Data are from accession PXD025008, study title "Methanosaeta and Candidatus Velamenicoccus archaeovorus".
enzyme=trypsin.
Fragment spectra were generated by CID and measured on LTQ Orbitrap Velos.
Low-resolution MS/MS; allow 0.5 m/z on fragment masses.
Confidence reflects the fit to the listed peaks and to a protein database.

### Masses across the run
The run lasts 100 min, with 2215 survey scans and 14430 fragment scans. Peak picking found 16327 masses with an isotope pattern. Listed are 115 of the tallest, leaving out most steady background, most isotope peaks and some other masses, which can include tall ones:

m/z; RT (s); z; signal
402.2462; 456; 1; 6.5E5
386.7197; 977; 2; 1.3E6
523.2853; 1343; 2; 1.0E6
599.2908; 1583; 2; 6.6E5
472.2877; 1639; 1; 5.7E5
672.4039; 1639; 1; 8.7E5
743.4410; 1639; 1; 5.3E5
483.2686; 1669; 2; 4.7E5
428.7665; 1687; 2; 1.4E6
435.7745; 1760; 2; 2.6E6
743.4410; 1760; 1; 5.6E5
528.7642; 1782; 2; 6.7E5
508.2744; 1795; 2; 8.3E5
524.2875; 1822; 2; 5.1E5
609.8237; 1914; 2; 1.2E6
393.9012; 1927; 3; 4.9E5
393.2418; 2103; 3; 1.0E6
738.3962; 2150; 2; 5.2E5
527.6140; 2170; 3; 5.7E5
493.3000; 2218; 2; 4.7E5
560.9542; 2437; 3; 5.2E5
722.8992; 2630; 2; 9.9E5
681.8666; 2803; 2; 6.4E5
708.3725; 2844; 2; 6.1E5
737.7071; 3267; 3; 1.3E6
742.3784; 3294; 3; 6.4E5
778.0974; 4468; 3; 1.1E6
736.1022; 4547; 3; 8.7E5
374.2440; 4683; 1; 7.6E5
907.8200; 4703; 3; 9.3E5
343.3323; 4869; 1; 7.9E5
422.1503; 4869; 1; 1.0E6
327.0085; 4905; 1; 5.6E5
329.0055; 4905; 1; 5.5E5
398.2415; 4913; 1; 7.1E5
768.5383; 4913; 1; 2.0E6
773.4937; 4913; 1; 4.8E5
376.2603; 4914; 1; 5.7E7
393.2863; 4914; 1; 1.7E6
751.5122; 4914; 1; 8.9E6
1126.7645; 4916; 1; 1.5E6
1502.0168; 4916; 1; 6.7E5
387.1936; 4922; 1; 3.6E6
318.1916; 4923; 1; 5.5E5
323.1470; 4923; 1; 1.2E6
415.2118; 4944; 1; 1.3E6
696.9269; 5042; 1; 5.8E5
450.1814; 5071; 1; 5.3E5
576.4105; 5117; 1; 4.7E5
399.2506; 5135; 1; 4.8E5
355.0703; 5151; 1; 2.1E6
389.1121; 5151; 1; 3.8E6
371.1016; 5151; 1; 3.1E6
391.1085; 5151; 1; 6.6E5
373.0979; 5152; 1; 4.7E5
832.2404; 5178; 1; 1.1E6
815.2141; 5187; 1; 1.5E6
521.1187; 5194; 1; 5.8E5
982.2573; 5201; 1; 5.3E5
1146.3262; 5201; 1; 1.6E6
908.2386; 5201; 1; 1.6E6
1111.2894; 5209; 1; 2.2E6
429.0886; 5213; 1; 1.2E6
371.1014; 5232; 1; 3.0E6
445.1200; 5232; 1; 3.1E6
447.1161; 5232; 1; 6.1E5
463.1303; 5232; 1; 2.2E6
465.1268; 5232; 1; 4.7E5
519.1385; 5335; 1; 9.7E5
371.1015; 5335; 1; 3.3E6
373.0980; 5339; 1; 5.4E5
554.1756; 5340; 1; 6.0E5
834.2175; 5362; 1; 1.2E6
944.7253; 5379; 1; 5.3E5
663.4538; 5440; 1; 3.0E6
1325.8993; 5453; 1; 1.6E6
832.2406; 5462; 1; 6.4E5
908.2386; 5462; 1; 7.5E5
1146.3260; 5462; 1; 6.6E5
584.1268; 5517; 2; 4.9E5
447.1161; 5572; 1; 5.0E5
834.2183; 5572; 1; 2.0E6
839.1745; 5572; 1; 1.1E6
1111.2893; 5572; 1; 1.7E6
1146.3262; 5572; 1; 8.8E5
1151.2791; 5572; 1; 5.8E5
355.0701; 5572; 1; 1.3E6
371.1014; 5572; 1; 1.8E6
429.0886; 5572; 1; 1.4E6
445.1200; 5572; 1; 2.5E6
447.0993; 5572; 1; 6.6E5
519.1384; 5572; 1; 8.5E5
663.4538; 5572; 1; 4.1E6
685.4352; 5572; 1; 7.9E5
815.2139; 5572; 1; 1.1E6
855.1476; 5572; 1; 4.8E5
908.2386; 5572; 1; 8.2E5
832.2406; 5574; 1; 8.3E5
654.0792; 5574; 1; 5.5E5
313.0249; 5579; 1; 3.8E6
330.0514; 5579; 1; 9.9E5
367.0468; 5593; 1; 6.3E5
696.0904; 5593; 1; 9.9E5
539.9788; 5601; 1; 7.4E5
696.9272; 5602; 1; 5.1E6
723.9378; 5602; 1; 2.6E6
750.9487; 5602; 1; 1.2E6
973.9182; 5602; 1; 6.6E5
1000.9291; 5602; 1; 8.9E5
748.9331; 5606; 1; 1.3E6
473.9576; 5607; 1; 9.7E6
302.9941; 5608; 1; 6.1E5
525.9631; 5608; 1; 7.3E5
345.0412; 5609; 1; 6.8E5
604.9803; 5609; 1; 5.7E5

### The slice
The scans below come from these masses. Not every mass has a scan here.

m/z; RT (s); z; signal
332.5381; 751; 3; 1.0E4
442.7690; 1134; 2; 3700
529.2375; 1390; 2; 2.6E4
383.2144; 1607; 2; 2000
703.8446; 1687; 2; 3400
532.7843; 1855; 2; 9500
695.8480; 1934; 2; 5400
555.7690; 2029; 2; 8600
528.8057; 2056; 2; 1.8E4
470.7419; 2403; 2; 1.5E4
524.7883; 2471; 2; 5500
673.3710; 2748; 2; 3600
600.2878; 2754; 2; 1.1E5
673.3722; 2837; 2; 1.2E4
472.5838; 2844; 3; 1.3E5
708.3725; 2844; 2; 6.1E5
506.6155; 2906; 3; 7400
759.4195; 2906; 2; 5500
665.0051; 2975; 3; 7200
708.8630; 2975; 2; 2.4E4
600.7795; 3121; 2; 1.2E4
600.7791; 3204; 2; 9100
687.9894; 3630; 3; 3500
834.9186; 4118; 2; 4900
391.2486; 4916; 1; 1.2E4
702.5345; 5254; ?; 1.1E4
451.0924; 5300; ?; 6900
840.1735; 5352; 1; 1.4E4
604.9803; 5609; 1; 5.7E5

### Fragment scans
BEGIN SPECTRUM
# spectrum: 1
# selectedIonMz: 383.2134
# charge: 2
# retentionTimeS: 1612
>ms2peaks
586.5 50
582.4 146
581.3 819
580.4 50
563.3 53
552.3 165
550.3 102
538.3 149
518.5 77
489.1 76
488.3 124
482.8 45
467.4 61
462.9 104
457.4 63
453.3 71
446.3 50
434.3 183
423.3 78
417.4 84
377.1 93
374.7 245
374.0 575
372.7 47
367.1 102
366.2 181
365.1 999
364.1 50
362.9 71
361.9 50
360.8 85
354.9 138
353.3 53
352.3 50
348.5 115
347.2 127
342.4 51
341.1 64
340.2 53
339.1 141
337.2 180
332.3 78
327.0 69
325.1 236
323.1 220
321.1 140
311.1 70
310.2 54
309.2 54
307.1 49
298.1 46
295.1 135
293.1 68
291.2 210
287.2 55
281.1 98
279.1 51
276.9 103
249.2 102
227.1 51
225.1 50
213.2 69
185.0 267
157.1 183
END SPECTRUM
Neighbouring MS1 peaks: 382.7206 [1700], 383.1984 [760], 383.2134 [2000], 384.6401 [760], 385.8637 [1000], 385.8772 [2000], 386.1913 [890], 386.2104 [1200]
Marked peaks: -
Peptide: unidentified

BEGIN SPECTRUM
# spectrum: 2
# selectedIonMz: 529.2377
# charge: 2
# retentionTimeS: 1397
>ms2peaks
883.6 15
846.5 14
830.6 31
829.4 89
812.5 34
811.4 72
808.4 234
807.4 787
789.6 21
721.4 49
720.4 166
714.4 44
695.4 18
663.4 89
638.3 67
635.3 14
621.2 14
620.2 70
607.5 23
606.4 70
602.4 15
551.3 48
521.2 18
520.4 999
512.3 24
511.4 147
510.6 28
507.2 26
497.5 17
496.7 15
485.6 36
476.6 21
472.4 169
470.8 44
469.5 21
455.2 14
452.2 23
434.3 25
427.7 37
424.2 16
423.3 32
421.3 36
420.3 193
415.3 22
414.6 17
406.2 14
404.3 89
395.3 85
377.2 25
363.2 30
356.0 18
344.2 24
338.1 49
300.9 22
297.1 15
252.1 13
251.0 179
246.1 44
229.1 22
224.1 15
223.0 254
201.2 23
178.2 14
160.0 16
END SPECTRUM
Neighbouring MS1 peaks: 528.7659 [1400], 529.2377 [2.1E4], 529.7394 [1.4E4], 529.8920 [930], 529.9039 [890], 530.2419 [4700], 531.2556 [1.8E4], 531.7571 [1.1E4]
Marked peaks:
| m/z | ion |
|---|---|
| 201.2 | a2 |
| 229.1 | b2 |
| 344.2 | b3 |
| 415.3 | y6++ |
| 423.3 | y3 |
| 507.2 | b4 |
| 520.4 | p-H2O++ |
| 551.3 | y4 |
| 714.4 | y5 |
| 811.4 | y6-H2O |
| 829.4 | y6 |
| 830.6 | y6 isotope |
Peptide: DLDYQTM(+15.99)R (strong)

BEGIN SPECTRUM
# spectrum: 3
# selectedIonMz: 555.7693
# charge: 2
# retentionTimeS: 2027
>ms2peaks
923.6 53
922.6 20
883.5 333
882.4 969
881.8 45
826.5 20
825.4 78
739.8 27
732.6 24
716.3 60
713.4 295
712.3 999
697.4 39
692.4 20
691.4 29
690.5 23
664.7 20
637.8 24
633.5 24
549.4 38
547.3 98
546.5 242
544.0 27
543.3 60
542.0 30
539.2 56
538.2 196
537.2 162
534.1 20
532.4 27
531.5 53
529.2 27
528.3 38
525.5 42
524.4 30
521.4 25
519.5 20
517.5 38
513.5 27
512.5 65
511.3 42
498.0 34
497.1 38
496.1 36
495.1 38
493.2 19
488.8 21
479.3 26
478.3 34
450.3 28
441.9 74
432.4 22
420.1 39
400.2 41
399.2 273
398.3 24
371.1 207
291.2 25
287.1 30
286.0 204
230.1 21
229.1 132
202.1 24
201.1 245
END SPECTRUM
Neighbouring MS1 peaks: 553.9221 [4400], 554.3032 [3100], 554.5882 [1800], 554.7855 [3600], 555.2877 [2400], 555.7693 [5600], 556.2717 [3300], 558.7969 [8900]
Marked peaks:
| m/z | ion |
|---|---|
| 201.1 | a2 |
| 229.1 | b2 |
| 286.0 | b3 |
| 291.2 | y3 |
| 371.1 | a4 |
| 399.2 | b4 |
| 400.2 | b4 isotope |
| 420.1 | y4 |
| 546.5 | p-H2O++ |
| 691.4 | b6 |
| 712.3 | y6 |
| 713.4 | y6 isotope |
| 825.4 | y7 |
| 826.5 | y7 isotope |
| 882.4 | y8 |
| 883.5 | y8 isotope |
Peptide: DIGIYEEGSK (very strong)

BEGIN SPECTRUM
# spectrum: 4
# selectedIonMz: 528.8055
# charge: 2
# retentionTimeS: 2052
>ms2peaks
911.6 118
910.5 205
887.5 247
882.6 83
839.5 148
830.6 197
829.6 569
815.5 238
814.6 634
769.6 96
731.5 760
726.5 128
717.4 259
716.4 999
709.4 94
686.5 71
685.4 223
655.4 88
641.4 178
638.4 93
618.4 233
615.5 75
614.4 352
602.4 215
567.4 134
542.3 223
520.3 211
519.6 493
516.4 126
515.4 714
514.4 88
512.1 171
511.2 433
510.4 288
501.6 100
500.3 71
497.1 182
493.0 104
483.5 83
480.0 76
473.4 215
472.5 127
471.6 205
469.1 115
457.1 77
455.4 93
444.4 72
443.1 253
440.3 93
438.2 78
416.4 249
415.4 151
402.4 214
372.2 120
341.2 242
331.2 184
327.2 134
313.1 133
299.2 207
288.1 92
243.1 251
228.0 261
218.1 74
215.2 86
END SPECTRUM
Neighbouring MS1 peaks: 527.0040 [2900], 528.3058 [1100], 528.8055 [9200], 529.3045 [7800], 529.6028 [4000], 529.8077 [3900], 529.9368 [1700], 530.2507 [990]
Marked peaks:
| m/z | ion |
|---|---|
| 218.1 | y2 |
| 228.0 | b3 |
| 331.2 | y3 |
| 341.2 | b4 |
| 402.4 | y4 |
| 415.4 | y8++ |
| 438.2 | b5-NH3 |
| 455.4 | b5 |
| 473.4 | y5 |
| 500.3 | y10++ |
| 519.6 | p-H2O++ |
| 567.4 | b6-NH3 |
| 602.4 | y6 |
| 638.4 | b7-NH3 |
| 655.4 | b7 |
| 709.4 | b8-NH3 |
| 716.4 | y7 |
| 717.4 | y7 isotope |
| 726.5 | b8 |
| 829.6 | y8 |
| 830.6 | y8 isotope |
| 839.5 | b9 |
| 910.5 | b10 |
| 911.6 | b10 isotope |
Peptide: GGIINEAALAK (very strong)

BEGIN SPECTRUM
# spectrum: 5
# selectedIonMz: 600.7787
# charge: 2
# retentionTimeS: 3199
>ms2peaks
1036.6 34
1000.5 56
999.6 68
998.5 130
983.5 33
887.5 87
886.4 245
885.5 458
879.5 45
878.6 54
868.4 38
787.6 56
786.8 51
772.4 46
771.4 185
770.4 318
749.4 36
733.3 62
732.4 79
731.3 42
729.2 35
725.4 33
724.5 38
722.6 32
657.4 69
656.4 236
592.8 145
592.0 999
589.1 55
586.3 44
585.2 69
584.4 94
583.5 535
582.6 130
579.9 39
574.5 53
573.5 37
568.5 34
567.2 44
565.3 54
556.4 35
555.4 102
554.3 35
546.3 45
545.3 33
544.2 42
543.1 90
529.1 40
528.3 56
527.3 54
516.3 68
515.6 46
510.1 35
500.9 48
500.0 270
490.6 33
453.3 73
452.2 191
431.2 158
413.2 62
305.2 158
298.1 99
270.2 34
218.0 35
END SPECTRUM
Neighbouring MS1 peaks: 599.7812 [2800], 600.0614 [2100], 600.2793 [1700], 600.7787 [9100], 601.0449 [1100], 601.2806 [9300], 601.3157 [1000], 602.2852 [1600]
Marked peaks:
| m/z | ion |
|---|---|
| 298.1 | b3-H2O |
| 305.2 | y3 |
| 413.2 | b4-H2O |
| 431.2 | b4 |
| 452.2 | y4 |
| 453.3 | y4 isotope |
| 500.0 | y9++ |
| 527.3 | b5-H2O |
| 528.3 | b5-NH3 |
| 592.0 | p-H2O++ |
| 656.4 | y6 |
| 657.4 | y6 isotope |
| 731.3 | b7-H2O |
| 732.4 | b7-NH3 |
| 749.4 | b7 |
| 770.4 | y7 |
| 771.4 | y7 isotope |
| 885.5 | y8 |
| 886.4 | y8 isotope |
| 983.5 | b9 |
| 998.5 | y9 |
| 999.6 | y9 isotope |
Peptide: N(+0.98)SLDNGFFSAK (strong)

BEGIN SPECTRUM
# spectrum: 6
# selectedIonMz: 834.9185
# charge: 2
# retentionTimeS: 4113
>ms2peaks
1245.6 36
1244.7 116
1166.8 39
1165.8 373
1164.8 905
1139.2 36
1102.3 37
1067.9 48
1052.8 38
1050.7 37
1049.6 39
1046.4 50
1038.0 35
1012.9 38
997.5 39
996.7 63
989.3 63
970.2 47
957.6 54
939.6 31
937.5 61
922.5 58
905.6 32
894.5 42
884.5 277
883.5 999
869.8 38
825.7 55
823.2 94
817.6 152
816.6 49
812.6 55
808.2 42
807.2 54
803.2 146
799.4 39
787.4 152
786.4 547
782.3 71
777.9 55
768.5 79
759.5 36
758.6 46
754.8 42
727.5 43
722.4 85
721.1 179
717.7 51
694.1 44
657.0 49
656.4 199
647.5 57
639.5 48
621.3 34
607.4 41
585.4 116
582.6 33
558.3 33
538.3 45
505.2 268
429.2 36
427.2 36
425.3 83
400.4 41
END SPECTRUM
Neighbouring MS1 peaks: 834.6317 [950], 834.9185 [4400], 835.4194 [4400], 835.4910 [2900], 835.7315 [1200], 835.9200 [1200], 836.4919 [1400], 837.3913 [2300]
Marked peaks:
| m/z | ion |
|---|---|
| 425.3 | y3 |
| 505.2 | b4 |
| 538.3 | y4 |
| 621.3 | y5-H2O |
| 639.5 | y5 |
| 656.4 | y11++ or b6-NH3 |
| 721.1 | y12++ |
| 786.4 | b7 or y6 |
| 883.5 | y7 |
| 884.5 | y7 isotope |
| 996.7 | y8 |
| 997.5 | y8 isotope |
| 1049.6 | y9-H2O |
| 1164.8 | y10 |
| 1165.8 | y10 isotope |
| 1244.7 | b11 |
| 1245.6 | b11 isotope |
Peptide: DIEM(+15.99)PALPFTIYSR (very strong)

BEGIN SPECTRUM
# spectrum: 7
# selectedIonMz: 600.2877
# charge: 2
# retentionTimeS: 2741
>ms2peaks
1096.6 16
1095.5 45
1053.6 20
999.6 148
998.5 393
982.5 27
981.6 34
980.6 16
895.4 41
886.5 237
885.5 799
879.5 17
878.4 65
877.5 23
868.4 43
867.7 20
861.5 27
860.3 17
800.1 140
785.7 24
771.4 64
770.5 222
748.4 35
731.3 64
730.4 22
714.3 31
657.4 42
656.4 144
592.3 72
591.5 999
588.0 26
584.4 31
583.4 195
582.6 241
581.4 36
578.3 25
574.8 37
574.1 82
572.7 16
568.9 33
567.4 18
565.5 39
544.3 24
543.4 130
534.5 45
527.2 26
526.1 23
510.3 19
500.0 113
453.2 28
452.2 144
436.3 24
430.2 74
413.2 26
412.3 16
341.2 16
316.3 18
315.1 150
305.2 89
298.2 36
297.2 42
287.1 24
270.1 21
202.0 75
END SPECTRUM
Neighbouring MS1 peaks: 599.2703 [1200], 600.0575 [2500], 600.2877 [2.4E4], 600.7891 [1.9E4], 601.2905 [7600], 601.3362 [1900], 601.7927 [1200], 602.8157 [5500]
Relative to scan 5, this peptide measures about 0.98 Da lighter. The peaks in common include that scan's y3, y4, y6, y7, y8, y9 and y9++.
Marked peaks:
| m/z | ion |
|---|---|
| 202.0 | b2 |
| 297.2 | b3-H2O |
| 305.2 | y3 |
| 315.1 | b3 |
| 413.2 | b4-NH3 |
| 430.2 | b4 |
| 452.2 | y4 |
| 453.2 | y4 isotope |
| 500.0 | y9++ |
| 527.2 | b5-NH3 |
| 543.4 | y10++ |
| 544.3 | b5 |
| 581.4 | y5-H2O |
| 591.5 | p-H2O++ |
| 656.4 | y6 |
| 657.4 | y6 isotope |
| 730.4 | b7-H2O |
| 731.3 | b7-NH3 |
| 748.4 | b7 |
| 770.5 | y7 |
| 771.4 | y7 isotope |
| 868.4 | y8-NH3 |
| 877.5 | b8-H2O |
| 878.4 | b8-NH3 |
| 879.5 | b8-NH3 isotope |
| 885.5 | y8 |
| 886.5 | y8 isotope |
| 895.4 | b8 |
| 980.6 | y9-H2O |
| 981.6 | y9-NH3 |
| 998.5 | y9 |
| 999.6 | y9 isotope |
| 1053.6 | b10 |
Peptide: NSLDNGFFSAK (very strong)

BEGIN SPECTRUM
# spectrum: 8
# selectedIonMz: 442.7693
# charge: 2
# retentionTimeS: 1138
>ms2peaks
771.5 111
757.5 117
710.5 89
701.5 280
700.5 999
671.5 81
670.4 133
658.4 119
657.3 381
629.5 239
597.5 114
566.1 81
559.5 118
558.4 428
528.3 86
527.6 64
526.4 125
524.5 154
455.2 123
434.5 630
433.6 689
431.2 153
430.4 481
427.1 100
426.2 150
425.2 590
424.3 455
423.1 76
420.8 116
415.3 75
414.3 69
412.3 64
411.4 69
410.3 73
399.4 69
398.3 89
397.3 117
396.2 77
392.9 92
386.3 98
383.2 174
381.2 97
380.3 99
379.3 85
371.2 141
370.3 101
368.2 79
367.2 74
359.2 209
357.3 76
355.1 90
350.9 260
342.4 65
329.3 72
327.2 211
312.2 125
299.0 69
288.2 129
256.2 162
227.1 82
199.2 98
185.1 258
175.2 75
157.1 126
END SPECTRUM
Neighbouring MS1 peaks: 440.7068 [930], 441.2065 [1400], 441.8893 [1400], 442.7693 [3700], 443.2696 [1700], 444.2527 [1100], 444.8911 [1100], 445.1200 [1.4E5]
Marked peaks:
| m/z | ion |
|---|---|
| 157.1 | a2 or y1-H2O |
| 175.2 | y1 |
| 185.1 | b2 |
| 256.2 | b3 |
| 288.2 | y2 |
| 327.2 | b4 |
| 350.9 | y7++ |
| 359.2 | y3 |
| 386.3 | y8++ |
| 430.4 | y4 |
| 433.6 | p-H2O++ |
| 455.2 | b5 |
| 526.4 | b6 |
| 558.4 | y5 |
| 559.5 | y5 isotope |
| 597.5 | b7 |
| 629.5 | y6 |
| 700.5 | y7 |
| 701.5 | y7 isotope |
| 710.5 | b8 |
| 771.5 | y8 |
Peptide: LAAAQAAIR (very strong)

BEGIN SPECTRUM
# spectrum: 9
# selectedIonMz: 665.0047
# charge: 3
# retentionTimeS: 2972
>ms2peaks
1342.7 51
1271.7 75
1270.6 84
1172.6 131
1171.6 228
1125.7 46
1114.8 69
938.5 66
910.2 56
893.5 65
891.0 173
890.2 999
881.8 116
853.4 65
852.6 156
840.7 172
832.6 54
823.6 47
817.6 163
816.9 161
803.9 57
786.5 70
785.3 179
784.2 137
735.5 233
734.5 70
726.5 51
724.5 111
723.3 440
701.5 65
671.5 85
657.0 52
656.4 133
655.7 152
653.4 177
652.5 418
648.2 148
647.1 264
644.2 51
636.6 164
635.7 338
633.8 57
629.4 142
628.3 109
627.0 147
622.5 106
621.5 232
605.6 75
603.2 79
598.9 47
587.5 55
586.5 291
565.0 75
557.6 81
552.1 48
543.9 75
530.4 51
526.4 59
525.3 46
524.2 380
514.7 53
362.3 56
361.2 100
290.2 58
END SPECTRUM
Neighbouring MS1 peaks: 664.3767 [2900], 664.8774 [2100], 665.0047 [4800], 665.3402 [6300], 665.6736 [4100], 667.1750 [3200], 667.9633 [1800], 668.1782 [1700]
Marked peaks:
| m/z | ion |
|---|---|
| 290.2 | y2 |
| 361.2 | y3 |
| 524.2 | y4 |
| 525.3 | y4 isotope |
| 526.4 | b5 |
| 586.5 | b10++ |
| 627.0 | b11-H2O++ |
| 635.7 | b11++ |
| 652.5 | y5 |
| 653.4 | y5 isotope |
| 671.5 | b12++ |
| 723.3 | y6 |
| 724.5 | y6 isotope |
| 734.5 | y12++ |
| 735.5 | b13++ |
| 784.2 | y13++ |
| 816.9 | b14++ |
| 840.7 | y14++ |
| 852.6 | b15++ |
| 890.2 | y15++ |
| 893.5 | b8 |
| 910.2 | b16++ |
| 1171.6 | b10 |
| 1172.6 | b10 isotope |
| 1270.6 | b11 |
| 1271.7 | b11 isotope |
Peptide: TIVLVTHEYDVAQYADR (very strong)

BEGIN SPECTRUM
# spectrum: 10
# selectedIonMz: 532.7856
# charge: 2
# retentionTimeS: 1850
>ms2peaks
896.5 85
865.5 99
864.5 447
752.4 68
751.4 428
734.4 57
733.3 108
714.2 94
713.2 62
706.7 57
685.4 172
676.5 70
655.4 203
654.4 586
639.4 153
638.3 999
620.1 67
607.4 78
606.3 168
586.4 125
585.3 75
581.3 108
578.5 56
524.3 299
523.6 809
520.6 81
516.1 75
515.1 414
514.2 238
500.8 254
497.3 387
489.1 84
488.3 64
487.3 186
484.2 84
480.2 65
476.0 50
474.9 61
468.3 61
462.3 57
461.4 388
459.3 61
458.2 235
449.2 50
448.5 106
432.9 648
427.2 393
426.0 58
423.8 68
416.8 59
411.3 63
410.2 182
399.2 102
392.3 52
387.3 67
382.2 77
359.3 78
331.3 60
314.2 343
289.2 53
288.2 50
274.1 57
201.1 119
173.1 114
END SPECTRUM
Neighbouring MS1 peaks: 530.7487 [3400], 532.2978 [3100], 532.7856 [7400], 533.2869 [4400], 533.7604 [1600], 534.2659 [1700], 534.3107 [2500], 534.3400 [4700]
Marked peaks:
| m/z | ion |
|---|---|
| 173.1 | a2 |
| 201.1 | b2 |
| 314.2 | b3 |
| 399.2 | a4 |
| 410.2 | b4-NH3 |
| 411.3 | b4-NH3 isotope |
| 427.2 | b4 |
| 432.9 | y8++ |
| 480.2 | y4 |
| 484.2 | b5 |
| 523.6 | p-H2O++ |
| 581.3 | y5 |
| 585.3 | b6 |
| 638.3 | y6 |
| 639.4 | y6 isotope |
| 733.3 | y7-H2O |
| 751.4 | y7 |
| 752.4 | y7 isotope |
| 864.5 | y8 |
| 865.5 | y8 isotope |
Peptide: SILLGTEM(+15.99)GK (very strong)

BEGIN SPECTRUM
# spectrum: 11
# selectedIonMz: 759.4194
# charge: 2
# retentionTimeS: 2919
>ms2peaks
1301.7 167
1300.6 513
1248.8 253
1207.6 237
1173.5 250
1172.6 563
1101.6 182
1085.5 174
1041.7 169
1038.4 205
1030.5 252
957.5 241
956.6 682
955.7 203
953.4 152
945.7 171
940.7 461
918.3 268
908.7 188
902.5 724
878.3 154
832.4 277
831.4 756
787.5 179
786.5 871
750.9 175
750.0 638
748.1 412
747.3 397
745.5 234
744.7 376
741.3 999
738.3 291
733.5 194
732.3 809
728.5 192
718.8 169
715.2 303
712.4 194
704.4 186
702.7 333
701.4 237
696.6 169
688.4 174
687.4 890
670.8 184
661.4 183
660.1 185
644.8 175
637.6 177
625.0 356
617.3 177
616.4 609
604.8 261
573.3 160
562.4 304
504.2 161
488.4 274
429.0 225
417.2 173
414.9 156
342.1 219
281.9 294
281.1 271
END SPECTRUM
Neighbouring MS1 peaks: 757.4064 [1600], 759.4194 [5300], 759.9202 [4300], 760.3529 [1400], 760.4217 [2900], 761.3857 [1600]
Marked peaks:
| m/z | ion |
|---|---|
| 417.2 | y4 |
| 488.4 | y5 |
| 562.4 | b5 |
| 616.4 | y6 |
| 617.3 | y6 isotope |
| 625.0 | y12++ |
| 687.4 | y7 |
| 688.4 | y7 isotope |
| 704.4 | a7 |
| 732.3 | b7 |
| 733.5 | b7 isotope |
| 786.5 | y8 |
| 787.5 | y8 isotope |
| 831.4 | b8 |
| 832.4 | b8 isotope |
| 902.5 | b9 |
| 956.6 | y10 |
| 957.5 | y10 isotope |
| 1030.5 | b10 |
| 1085.5 | y11 |
| 1101.6 | b11 |
| 1172.6 | b12 |
| 1173.5 | b12 isotope |
| 1248.8 | y12 |
| 1300.6 | b13 |
| 1301.7 | b13 isotope |
Peptide: GIVYEGIVAQAAQAK (very strong)

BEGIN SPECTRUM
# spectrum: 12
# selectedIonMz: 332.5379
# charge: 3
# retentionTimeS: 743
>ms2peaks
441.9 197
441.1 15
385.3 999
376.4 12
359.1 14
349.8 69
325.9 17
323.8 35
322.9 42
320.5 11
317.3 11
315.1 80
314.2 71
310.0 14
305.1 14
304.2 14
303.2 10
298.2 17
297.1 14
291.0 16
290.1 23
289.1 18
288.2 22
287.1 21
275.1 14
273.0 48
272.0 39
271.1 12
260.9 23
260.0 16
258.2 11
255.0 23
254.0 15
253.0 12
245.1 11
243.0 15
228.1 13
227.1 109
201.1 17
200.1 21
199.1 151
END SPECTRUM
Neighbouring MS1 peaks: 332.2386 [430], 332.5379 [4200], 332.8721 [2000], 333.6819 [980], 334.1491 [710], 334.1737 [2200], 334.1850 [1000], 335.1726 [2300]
Marked peaks:
| m/z | ion |
|---|---|
| 199.1 | a2 |
| 227.1 | b2 |
| 349.8 | y6++ |
| 385.3 | y7++ |
| 441.9 | y8++ |
Peptide: IIAPNKPSR (strong)

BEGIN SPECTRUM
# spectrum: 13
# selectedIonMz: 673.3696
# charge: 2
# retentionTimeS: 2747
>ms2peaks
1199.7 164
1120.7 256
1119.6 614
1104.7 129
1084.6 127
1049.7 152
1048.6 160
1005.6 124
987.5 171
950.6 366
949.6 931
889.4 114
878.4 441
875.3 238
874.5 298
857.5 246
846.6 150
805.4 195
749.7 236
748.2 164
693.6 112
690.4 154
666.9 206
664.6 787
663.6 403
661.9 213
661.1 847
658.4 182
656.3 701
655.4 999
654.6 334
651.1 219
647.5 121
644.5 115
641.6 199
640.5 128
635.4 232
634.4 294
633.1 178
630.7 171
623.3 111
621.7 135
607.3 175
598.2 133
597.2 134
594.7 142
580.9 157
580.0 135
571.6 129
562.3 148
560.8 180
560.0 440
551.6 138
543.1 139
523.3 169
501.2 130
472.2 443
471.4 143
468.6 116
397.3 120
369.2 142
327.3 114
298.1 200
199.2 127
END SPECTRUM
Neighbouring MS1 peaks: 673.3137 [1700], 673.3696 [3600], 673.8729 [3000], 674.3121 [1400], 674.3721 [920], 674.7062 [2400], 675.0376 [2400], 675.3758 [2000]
Marked peaks:
| m/z | ion |
|---|---|
| 199.2 | a2 |
| 298.1 | b3 |
| 369.2 | a4 |
| 397.3 | b4 |
| 468.6 | b5 |
| 472.2 | y4 |
| 597.2 | b6 |
| 664.6 | p-H2O++ |
| 857.5 | b8-NH3 |
| 874.5 | b8 |
| 878.4 | y7 |
| 949.6 | y8 |
| 950.6 | y8 isotope |
| 1048.6 | y9 |
| 1119.6 | y10 |
| 1120.7 | y10 isotope |
| 1199.7 | b11 |
Peptide: LLAVAENYPDLK (very strong)

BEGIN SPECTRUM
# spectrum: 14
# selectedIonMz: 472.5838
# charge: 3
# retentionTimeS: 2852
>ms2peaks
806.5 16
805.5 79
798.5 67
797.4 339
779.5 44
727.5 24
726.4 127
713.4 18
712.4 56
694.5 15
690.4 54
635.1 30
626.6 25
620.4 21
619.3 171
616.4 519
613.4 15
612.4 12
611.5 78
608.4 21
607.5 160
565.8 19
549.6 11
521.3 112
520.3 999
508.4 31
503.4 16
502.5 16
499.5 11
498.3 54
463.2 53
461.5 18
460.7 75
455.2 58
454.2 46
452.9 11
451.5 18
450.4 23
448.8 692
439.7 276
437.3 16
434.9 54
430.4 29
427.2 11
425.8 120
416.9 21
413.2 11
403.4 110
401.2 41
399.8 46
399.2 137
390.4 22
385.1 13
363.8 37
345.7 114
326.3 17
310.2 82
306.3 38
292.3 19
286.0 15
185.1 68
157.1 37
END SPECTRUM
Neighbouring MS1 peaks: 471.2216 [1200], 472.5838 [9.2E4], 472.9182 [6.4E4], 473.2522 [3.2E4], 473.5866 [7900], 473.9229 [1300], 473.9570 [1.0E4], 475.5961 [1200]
Marked peaks:
| m/z | ion |
|---|---|
| 157.1 | a2 |
| 185.1 | b2 |
| 310.2 | y6++ |
| 345.7 | y7++ |
| 363.8 | b7++ |
| 399.2 | b8++ |
| 401.2 | b4 |
| 403.4 | y8++ |
| 439.7 | b9-H2O++ |
| 448.8 | b9++ |
| 463.2 | y4 |
| 498.3 | b5 |
| 508.4 | y10++ |
| 520.3 | y5 |
| 521.3 | y5 isotope |
| 607.5 | y12-H2O++ |
| 611.5 | b6 |
| 612.4 | b6 isotope |
| 616.4 | y12++ |
| 619.3 | y6 |
| 620.4 | y6 isotope |
| 690.4 | y7 |
| 726.4 | b7 |
| 727.5 | b7 isotope |
| 797.4 | b8 |
| 798.5 | b8 isotope |
| 805.5 | y8 |
| 806.5 | y8 isotope |
Peptide: AITDPLDAVGNTTK (very strong)

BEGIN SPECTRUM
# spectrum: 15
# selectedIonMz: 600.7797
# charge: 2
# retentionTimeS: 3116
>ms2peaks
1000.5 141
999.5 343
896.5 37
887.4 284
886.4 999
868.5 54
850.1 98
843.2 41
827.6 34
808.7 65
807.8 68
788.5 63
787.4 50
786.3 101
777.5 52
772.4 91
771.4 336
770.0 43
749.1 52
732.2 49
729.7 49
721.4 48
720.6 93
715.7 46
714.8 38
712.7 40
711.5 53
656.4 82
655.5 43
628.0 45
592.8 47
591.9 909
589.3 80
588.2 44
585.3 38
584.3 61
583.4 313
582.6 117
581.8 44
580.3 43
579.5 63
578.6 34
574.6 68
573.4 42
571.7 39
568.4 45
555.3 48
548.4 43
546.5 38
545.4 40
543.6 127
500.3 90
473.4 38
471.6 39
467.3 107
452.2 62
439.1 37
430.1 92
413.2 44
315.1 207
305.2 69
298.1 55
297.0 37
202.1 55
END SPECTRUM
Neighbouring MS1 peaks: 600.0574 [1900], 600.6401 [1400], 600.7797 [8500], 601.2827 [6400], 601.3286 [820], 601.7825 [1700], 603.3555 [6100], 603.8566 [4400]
Same precursor as scan 5. A modification may sit on another residue here, which would move the fragments between the two sites. Recurring here: scan 5's y3, y4, y6 and y9++.
Marked peaks:
| m/z | ion |
|---|---|
| 202.1 | b2 |
| 298.1 | b3-NH3 |
| 305.2 | y3 |
| 315.1 | b3 |
| 413.2 | b4-NH3 |
| 430.1 | b4 |
| 452.2 | y4 |
| 500.3 | y9++ |
| 543.6 | y10++ |
| 591.9 | p-H2O++ |
| 656.4 | y6 |
| 771.4 | y7 |
| 772.4 | y7 isotope |
| 886.4 | y8 |
| 887.4 | y8 isotope |
| 896.5 | b8 |
| 999.5 | y9 |
| 1000.5 | y9 isotope |
Peptide: NSLDN(+0.98)GFFSAK (very strong)

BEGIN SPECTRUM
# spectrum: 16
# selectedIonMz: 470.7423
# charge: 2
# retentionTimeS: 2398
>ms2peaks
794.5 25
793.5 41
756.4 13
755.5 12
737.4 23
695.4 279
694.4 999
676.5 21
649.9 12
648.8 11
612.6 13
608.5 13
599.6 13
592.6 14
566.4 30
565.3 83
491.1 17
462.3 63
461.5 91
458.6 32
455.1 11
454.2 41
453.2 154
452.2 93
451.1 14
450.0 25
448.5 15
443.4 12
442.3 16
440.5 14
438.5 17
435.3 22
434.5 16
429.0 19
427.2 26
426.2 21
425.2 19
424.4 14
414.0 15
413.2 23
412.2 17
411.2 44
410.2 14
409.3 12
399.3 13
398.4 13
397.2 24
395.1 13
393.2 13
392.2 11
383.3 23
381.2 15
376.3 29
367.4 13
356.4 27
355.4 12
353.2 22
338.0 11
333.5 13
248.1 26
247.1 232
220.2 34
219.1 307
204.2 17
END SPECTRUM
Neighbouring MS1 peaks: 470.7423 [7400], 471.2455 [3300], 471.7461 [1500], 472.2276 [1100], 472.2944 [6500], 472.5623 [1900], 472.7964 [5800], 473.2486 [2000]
Marked peaks:
| m/z | ion |
|---|---|
| 219.1 | a2 |
| 247.1 | b2 |
| 376.3 | b3 |
| 397.2 | y7++ |
| 461.5 | p-H2O++ |
| 565.3 | y5 |
| 566.4 | y5 isotope |
| 676.5 | y6-H2O |
| 694.4 | y6 |
| 695.4 | y6 isotope |
| 737.4 | b6 |
| 793.5 | y7 |
Peptide: FVEDFVGK (very strong)

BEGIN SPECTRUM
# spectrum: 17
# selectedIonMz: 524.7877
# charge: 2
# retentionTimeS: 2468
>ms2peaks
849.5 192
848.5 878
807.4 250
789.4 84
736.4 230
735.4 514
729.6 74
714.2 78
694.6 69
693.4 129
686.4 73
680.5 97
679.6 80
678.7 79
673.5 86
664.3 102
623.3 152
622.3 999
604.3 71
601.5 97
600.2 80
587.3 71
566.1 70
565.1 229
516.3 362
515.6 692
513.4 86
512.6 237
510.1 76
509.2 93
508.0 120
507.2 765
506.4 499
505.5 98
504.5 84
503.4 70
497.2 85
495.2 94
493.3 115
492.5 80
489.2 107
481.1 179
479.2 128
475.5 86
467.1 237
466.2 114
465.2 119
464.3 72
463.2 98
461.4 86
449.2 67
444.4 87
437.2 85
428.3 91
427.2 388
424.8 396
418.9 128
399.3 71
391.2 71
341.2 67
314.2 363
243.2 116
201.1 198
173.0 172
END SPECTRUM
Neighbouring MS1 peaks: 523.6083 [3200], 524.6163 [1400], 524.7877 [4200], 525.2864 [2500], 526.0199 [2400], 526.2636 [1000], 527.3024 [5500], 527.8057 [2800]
Relative to scan 10, this peptide measures about 16.00 Da lighter. Recurring here: that scan's b2, b3 and b4. Shifted by that mass, divided by the ion's charge: scan 10's y5 to 565.1, y6 to 622.3, y7 to 735.4, y8 to 848.5, y8++ to 424.8.
Marked peaks:
| m/z | ion |
|---|---|
| 173.0 | a2 |
| 201.1 | b2 |
| 314.2 | b3 |
| 399.3 | a4 |
| 424.8 | y8++ |
| 427.2 | b4 |
| 428.3 | b4 isotope |
| 515.6 | p-H2O++ |
| 565.1 | y5 |
| 566.1 | y5 isotope |
| 604.3 | y6-H2O |
| 622.3 | y6 |
| 623.3 | y6 isotope |
| 686.4 | a7 |
| 735.4 | y7 |
| 736.4 | y7 isotope |
| 848.5 | y8 |
| 849.5 | y8 isotope |
Peptide: SILLGTEMGK (very strong)

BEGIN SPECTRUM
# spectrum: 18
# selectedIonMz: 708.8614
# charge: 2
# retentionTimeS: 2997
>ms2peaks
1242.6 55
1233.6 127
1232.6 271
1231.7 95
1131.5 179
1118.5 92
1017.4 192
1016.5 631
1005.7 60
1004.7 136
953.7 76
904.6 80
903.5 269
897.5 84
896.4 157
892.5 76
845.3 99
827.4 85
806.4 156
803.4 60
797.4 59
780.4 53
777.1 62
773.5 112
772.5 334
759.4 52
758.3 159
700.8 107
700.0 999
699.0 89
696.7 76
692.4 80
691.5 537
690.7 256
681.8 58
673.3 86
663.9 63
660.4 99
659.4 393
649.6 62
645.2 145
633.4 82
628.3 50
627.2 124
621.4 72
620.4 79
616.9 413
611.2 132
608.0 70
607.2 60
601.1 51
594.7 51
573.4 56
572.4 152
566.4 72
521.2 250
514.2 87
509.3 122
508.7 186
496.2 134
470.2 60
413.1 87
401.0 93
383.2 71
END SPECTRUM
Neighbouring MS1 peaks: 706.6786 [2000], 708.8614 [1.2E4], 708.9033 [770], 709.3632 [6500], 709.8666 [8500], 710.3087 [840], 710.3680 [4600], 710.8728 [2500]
Against scan 14, the neutral mass is about 0.98 Da heavier. Recurring here: scan 14's b4, b6, b8, y10++ and y12++.
Marked peaks:
| m/z | ion |
|---|---|
| 383.2 | b4-H2O |
| 401.0 | b4 |
| 470.2 | a5 |
| 508.7 | y10++ |
| 521.2 | y5 |
| 566.4 | y11++ |
| 611.2 | b6 |
| 616.9 | y12++ |
| 620.4 | y6 |
| 673.3 | y7-H2O or y13++ |
| 691.5 | y7 |
| 692.4 | y7 isotope |
| 700.0 | p-H2O++ |
| 780.4 | b8-NH3 |
| 797.4 | b8 |
| 806.4 | y8 |
| 896.4 | b9 |
| 897.5 | b9 isotope |
| 1016.5 | y10 |
| 1017.4 | y10 isotope |
| 1131.5 | y11 |
| 1232.6 | y12 |
| 1233.6 | y12 isotope |
| 1242.6 | a13 |
Peptide: AITDPLDAVGN(+0.98)TTK (strong)

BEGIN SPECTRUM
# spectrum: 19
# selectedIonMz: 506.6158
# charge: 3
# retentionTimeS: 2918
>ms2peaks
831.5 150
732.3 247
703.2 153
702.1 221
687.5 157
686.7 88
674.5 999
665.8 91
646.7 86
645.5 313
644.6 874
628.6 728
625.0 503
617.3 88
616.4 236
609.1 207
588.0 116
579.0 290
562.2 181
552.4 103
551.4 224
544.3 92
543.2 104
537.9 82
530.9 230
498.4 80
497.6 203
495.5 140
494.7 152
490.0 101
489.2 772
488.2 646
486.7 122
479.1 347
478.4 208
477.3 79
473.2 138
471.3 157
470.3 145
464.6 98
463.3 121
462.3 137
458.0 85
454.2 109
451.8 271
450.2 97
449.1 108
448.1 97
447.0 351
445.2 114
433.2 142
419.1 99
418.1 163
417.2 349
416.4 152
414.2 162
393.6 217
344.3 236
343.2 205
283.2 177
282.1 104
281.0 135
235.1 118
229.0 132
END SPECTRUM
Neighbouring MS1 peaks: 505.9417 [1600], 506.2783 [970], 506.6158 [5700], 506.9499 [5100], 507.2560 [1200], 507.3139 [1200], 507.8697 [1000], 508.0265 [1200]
The same neutral mass as scan 11, in a different charge state and at about the same time. Recurring here: scan 11's b5, b7, b8, y4, y5, y6 and y12++.
Marked peaks:
| m/z | ion |
|---|---|
| 344.3 | y7++ |
| 393.6 | y8++ |
| 416.4 | b8++ |
| 417.2 | y4 |
| 433.2 | b4 |
| 451.8 | b9++ |
| 479.1 | y10++ |
| 488.2 | y5 |
| 551.4 | b11++ |
| 562.2 | b5 |
| 616.4 | y6 |
| 617.3 | y6 isotope |
| 625.0 | y12++ |
| 674.5 | y13++ |
| 732.3 | b7 |
| 831.5 | b8 |
Peptide: GIVYEGIVAQAAQAK (very strong)

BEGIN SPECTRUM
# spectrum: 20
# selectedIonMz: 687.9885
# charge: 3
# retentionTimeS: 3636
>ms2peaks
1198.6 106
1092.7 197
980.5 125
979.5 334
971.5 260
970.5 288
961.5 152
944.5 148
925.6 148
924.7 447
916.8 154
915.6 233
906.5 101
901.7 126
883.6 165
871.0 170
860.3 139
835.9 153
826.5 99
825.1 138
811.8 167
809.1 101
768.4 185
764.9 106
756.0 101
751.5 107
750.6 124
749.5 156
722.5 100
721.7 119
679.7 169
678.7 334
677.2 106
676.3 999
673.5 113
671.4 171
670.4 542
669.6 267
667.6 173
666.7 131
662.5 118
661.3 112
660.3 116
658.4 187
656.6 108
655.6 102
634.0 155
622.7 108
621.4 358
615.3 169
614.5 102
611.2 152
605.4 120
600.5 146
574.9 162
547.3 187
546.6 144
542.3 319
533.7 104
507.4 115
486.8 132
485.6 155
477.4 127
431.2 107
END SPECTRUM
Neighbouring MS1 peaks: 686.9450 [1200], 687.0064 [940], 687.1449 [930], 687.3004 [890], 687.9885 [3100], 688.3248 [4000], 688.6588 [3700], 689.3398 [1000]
Marked peaks:
| m/z | ion |
|---|---|
| 507.4 | y4 |
| 542.3 | y9++ |
| 621.4 | b6 or y5 |
| 721.7 | y13++ or b14++ |
| 768.4 | y6 |
| 871.0 | b17++ |
| 883.6 | y7 |
| 924.7 | y17++ |
| 944.5 | b18++ |
| 970.5 | y8 |
| 979.5 | b10 |
| 980.5 | b10 isotope |
| 1092.7 | b11 |
Peptide: LTFGTTSDGVLSDFNNAM(+15.99)R (strong)

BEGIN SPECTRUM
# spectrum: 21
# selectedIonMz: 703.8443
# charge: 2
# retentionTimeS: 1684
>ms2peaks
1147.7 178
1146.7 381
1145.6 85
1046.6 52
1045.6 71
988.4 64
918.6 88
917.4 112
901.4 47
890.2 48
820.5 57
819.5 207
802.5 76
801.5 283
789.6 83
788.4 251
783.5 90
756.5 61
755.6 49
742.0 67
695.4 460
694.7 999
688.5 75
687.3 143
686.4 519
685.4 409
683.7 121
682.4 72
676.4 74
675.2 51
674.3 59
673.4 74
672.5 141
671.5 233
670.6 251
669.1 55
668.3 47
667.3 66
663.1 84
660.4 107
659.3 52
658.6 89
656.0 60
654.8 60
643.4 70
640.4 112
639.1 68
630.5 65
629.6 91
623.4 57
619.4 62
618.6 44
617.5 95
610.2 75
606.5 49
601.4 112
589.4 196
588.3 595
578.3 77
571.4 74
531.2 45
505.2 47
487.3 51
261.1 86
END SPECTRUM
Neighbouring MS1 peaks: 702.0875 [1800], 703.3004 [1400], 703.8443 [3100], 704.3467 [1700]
Marked peaks:
| m/z | ion |
|---|---|
| 261.1 | b2 |
| 571.4 | y6-NH3 |
| 588.3 | y6 |
| 589.4 | y6 isotope |
| 601.4 | b6-H2O |
| 619.4 | b6 |
| 694.7 | p-H2O++ |
| 788.4 | y8 |
| 789.6 | y8 isotope |
| 819.5 | b8 |
| 820.5 | b8 isotope |
| 917.4 | y9 |
| 988.4 | y10 |
| 1045.6 | y11 |
| 1146.7 | y12 |
| 1147.7 | y12 isotope |
Peptide: IM(+15.99)TGAESLPGTEGK (strong)

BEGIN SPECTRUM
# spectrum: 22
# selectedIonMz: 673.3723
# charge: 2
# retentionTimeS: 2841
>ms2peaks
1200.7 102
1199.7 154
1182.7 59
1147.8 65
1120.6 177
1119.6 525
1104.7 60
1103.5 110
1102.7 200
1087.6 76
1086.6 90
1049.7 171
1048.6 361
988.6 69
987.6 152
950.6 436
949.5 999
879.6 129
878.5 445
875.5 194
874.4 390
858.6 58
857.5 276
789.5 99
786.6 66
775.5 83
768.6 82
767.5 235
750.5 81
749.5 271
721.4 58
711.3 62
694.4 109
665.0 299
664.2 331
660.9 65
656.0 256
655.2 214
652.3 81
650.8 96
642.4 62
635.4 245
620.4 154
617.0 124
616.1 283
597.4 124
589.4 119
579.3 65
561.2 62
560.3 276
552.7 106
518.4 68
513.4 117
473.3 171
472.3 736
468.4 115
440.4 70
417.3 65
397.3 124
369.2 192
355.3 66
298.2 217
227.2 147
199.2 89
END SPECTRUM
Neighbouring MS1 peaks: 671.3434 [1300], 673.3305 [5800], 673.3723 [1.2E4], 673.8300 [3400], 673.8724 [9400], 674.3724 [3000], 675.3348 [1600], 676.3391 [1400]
The same precursor as scan 13, but 2 min later. The peaks in common include that scan's b6, b8, b11, y4, y7, y8, y9 and y10.
Marked peaks:
| m/z | ion |
|---|---|
| 199.2 | a2 |
| 227.2 | b2 |
| 298.2 | b3 |
| 397.3 | b4 |
| 440.4 | a5 |
| 468.4 | b5 |
| 472.3 | y4 |
| 473.3 | y4 isotope |
| 560.3 | y10++ |
| 579.3 | b6-H2O |
| 597.4 | b6 |
| 635.4 | y5 |
| 664.2 | p-H2O++ |
| 694.4 | b7-NH3 |
| 711.3 | b7 |
| 749.5 | y6 |
| 750.5 | y6 isotope |
| 857.5 | b8-NH3 |
| 858.6 | b8-NH3 isotope |
| 874.4 | b8 |
| 875.5 | b8 isotope |
| 878.5 | y7 |
| 879.6 | y7 isotope |
| 949.5 | y8 |
| 950.6 | y8 isotope |
| 1048.6 | y9 |
| 1049.7 | y9 isotope |
| 1086.6 | b10 |
| 1087.6 | b10 isotope |
| 1119.6 | y10 |
| 1120.6 | y10 isotope |
| 1182.7 | b11-NH3 |
| 1199.7 | b11 |
| 1200.7 | b11 isotope |
Peptide: LLAVAENYPDLK (very strong)

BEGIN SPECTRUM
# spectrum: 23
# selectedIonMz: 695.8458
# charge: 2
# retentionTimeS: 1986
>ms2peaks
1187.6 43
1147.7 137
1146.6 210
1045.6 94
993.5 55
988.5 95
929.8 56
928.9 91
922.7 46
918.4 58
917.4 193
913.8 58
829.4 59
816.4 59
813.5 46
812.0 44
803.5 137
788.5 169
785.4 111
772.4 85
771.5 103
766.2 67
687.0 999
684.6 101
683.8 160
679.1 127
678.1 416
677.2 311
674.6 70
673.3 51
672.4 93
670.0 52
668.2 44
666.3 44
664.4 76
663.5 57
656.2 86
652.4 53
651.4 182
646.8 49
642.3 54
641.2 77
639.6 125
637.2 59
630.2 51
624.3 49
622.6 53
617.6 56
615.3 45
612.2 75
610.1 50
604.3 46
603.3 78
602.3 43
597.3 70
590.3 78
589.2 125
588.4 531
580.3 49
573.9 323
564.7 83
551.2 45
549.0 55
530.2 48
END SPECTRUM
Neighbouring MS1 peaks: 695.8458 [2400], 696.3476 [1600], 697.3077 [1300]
Relative to scan 21, the neutral mass is about 16.00 Da lighter. The peaks in common include scan 21's y6, y8, y9, y10, y11 and y12. Shifted by that mass: scan 21's b6 to 603.3, b8 to 803.5.
Marked peaks:
| m/z | ion |
|---|---|
| 573.9 | y12++ |
| 588.4 | y6 |
| 589.2 | y6 isotope |
| 603.3 | b6 |
| 639.6 | y13++ |
| 672.4 | b7-H2O |
| 673.3 | b7-H2O isotope |
| 687.0 | p-H2O++ |
| 771.5 | y8-NH3 |
| 785.4 | b8-H2O |
| 788.5 | y8 |
| 803.5 | b8 |
| 917.4 | y9 |
| 918.4 | y9 isotope |
| 988.5 | y10 |
| 1045.6 | y11 |
| 1146.6 | y12 |
| 1147.7 | y12 isotope |
| 1187.6 | b12 |
Peptide: IMTGAESLPGTEGK (very strong)

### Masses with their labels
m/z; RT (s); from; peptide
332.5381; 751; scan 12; IIAPNKPSR
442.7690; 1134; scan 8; LAAAQAAIR
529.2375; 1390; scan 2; DLDYQTM(+15.99)R
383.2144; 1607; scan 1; unlabelled
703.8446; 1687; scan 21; IM(+15.99)TGAESLPGTEGK
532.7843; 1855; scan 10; SILLGTEM(+15.99)GK
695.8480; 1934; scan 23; IMTGAESLPGTEGK
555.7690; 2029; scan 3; DIGIYEEGSK
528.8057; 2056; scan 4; GGIINEAALAK
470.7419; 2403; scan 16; FVEDFVGK
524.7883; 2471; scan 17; SILLGTEMGK
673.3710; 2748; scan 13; LLAVAENYPDLK
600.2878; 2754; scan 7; NSLDNGFFSAK
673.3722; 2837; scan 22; LLAVAENYPDLK
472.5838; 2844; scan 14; AITDPLDAVGNTTK
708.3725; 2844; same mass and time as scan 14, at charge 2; AITDPLDAVGNTTK
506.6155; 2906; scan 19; GIVYEGIVAQAAQAK
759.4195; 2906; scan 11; GIVYEGIVAQAAQAK
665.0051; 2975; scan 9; TIVLVTHEYDVAQYADR
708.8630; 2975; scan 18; AITDPLDAVGN(+0.98)TTK
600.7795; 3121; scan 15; NSLDN(+0.98)GFFSAK
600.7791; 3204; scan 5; N(+0.98)SLDNGFFSAK
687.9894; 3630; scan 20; LTFGTTSDGVLSDFNNAM(+15.99)R
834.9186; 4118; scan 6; DIEM(+15.99)PALPFTIYSR
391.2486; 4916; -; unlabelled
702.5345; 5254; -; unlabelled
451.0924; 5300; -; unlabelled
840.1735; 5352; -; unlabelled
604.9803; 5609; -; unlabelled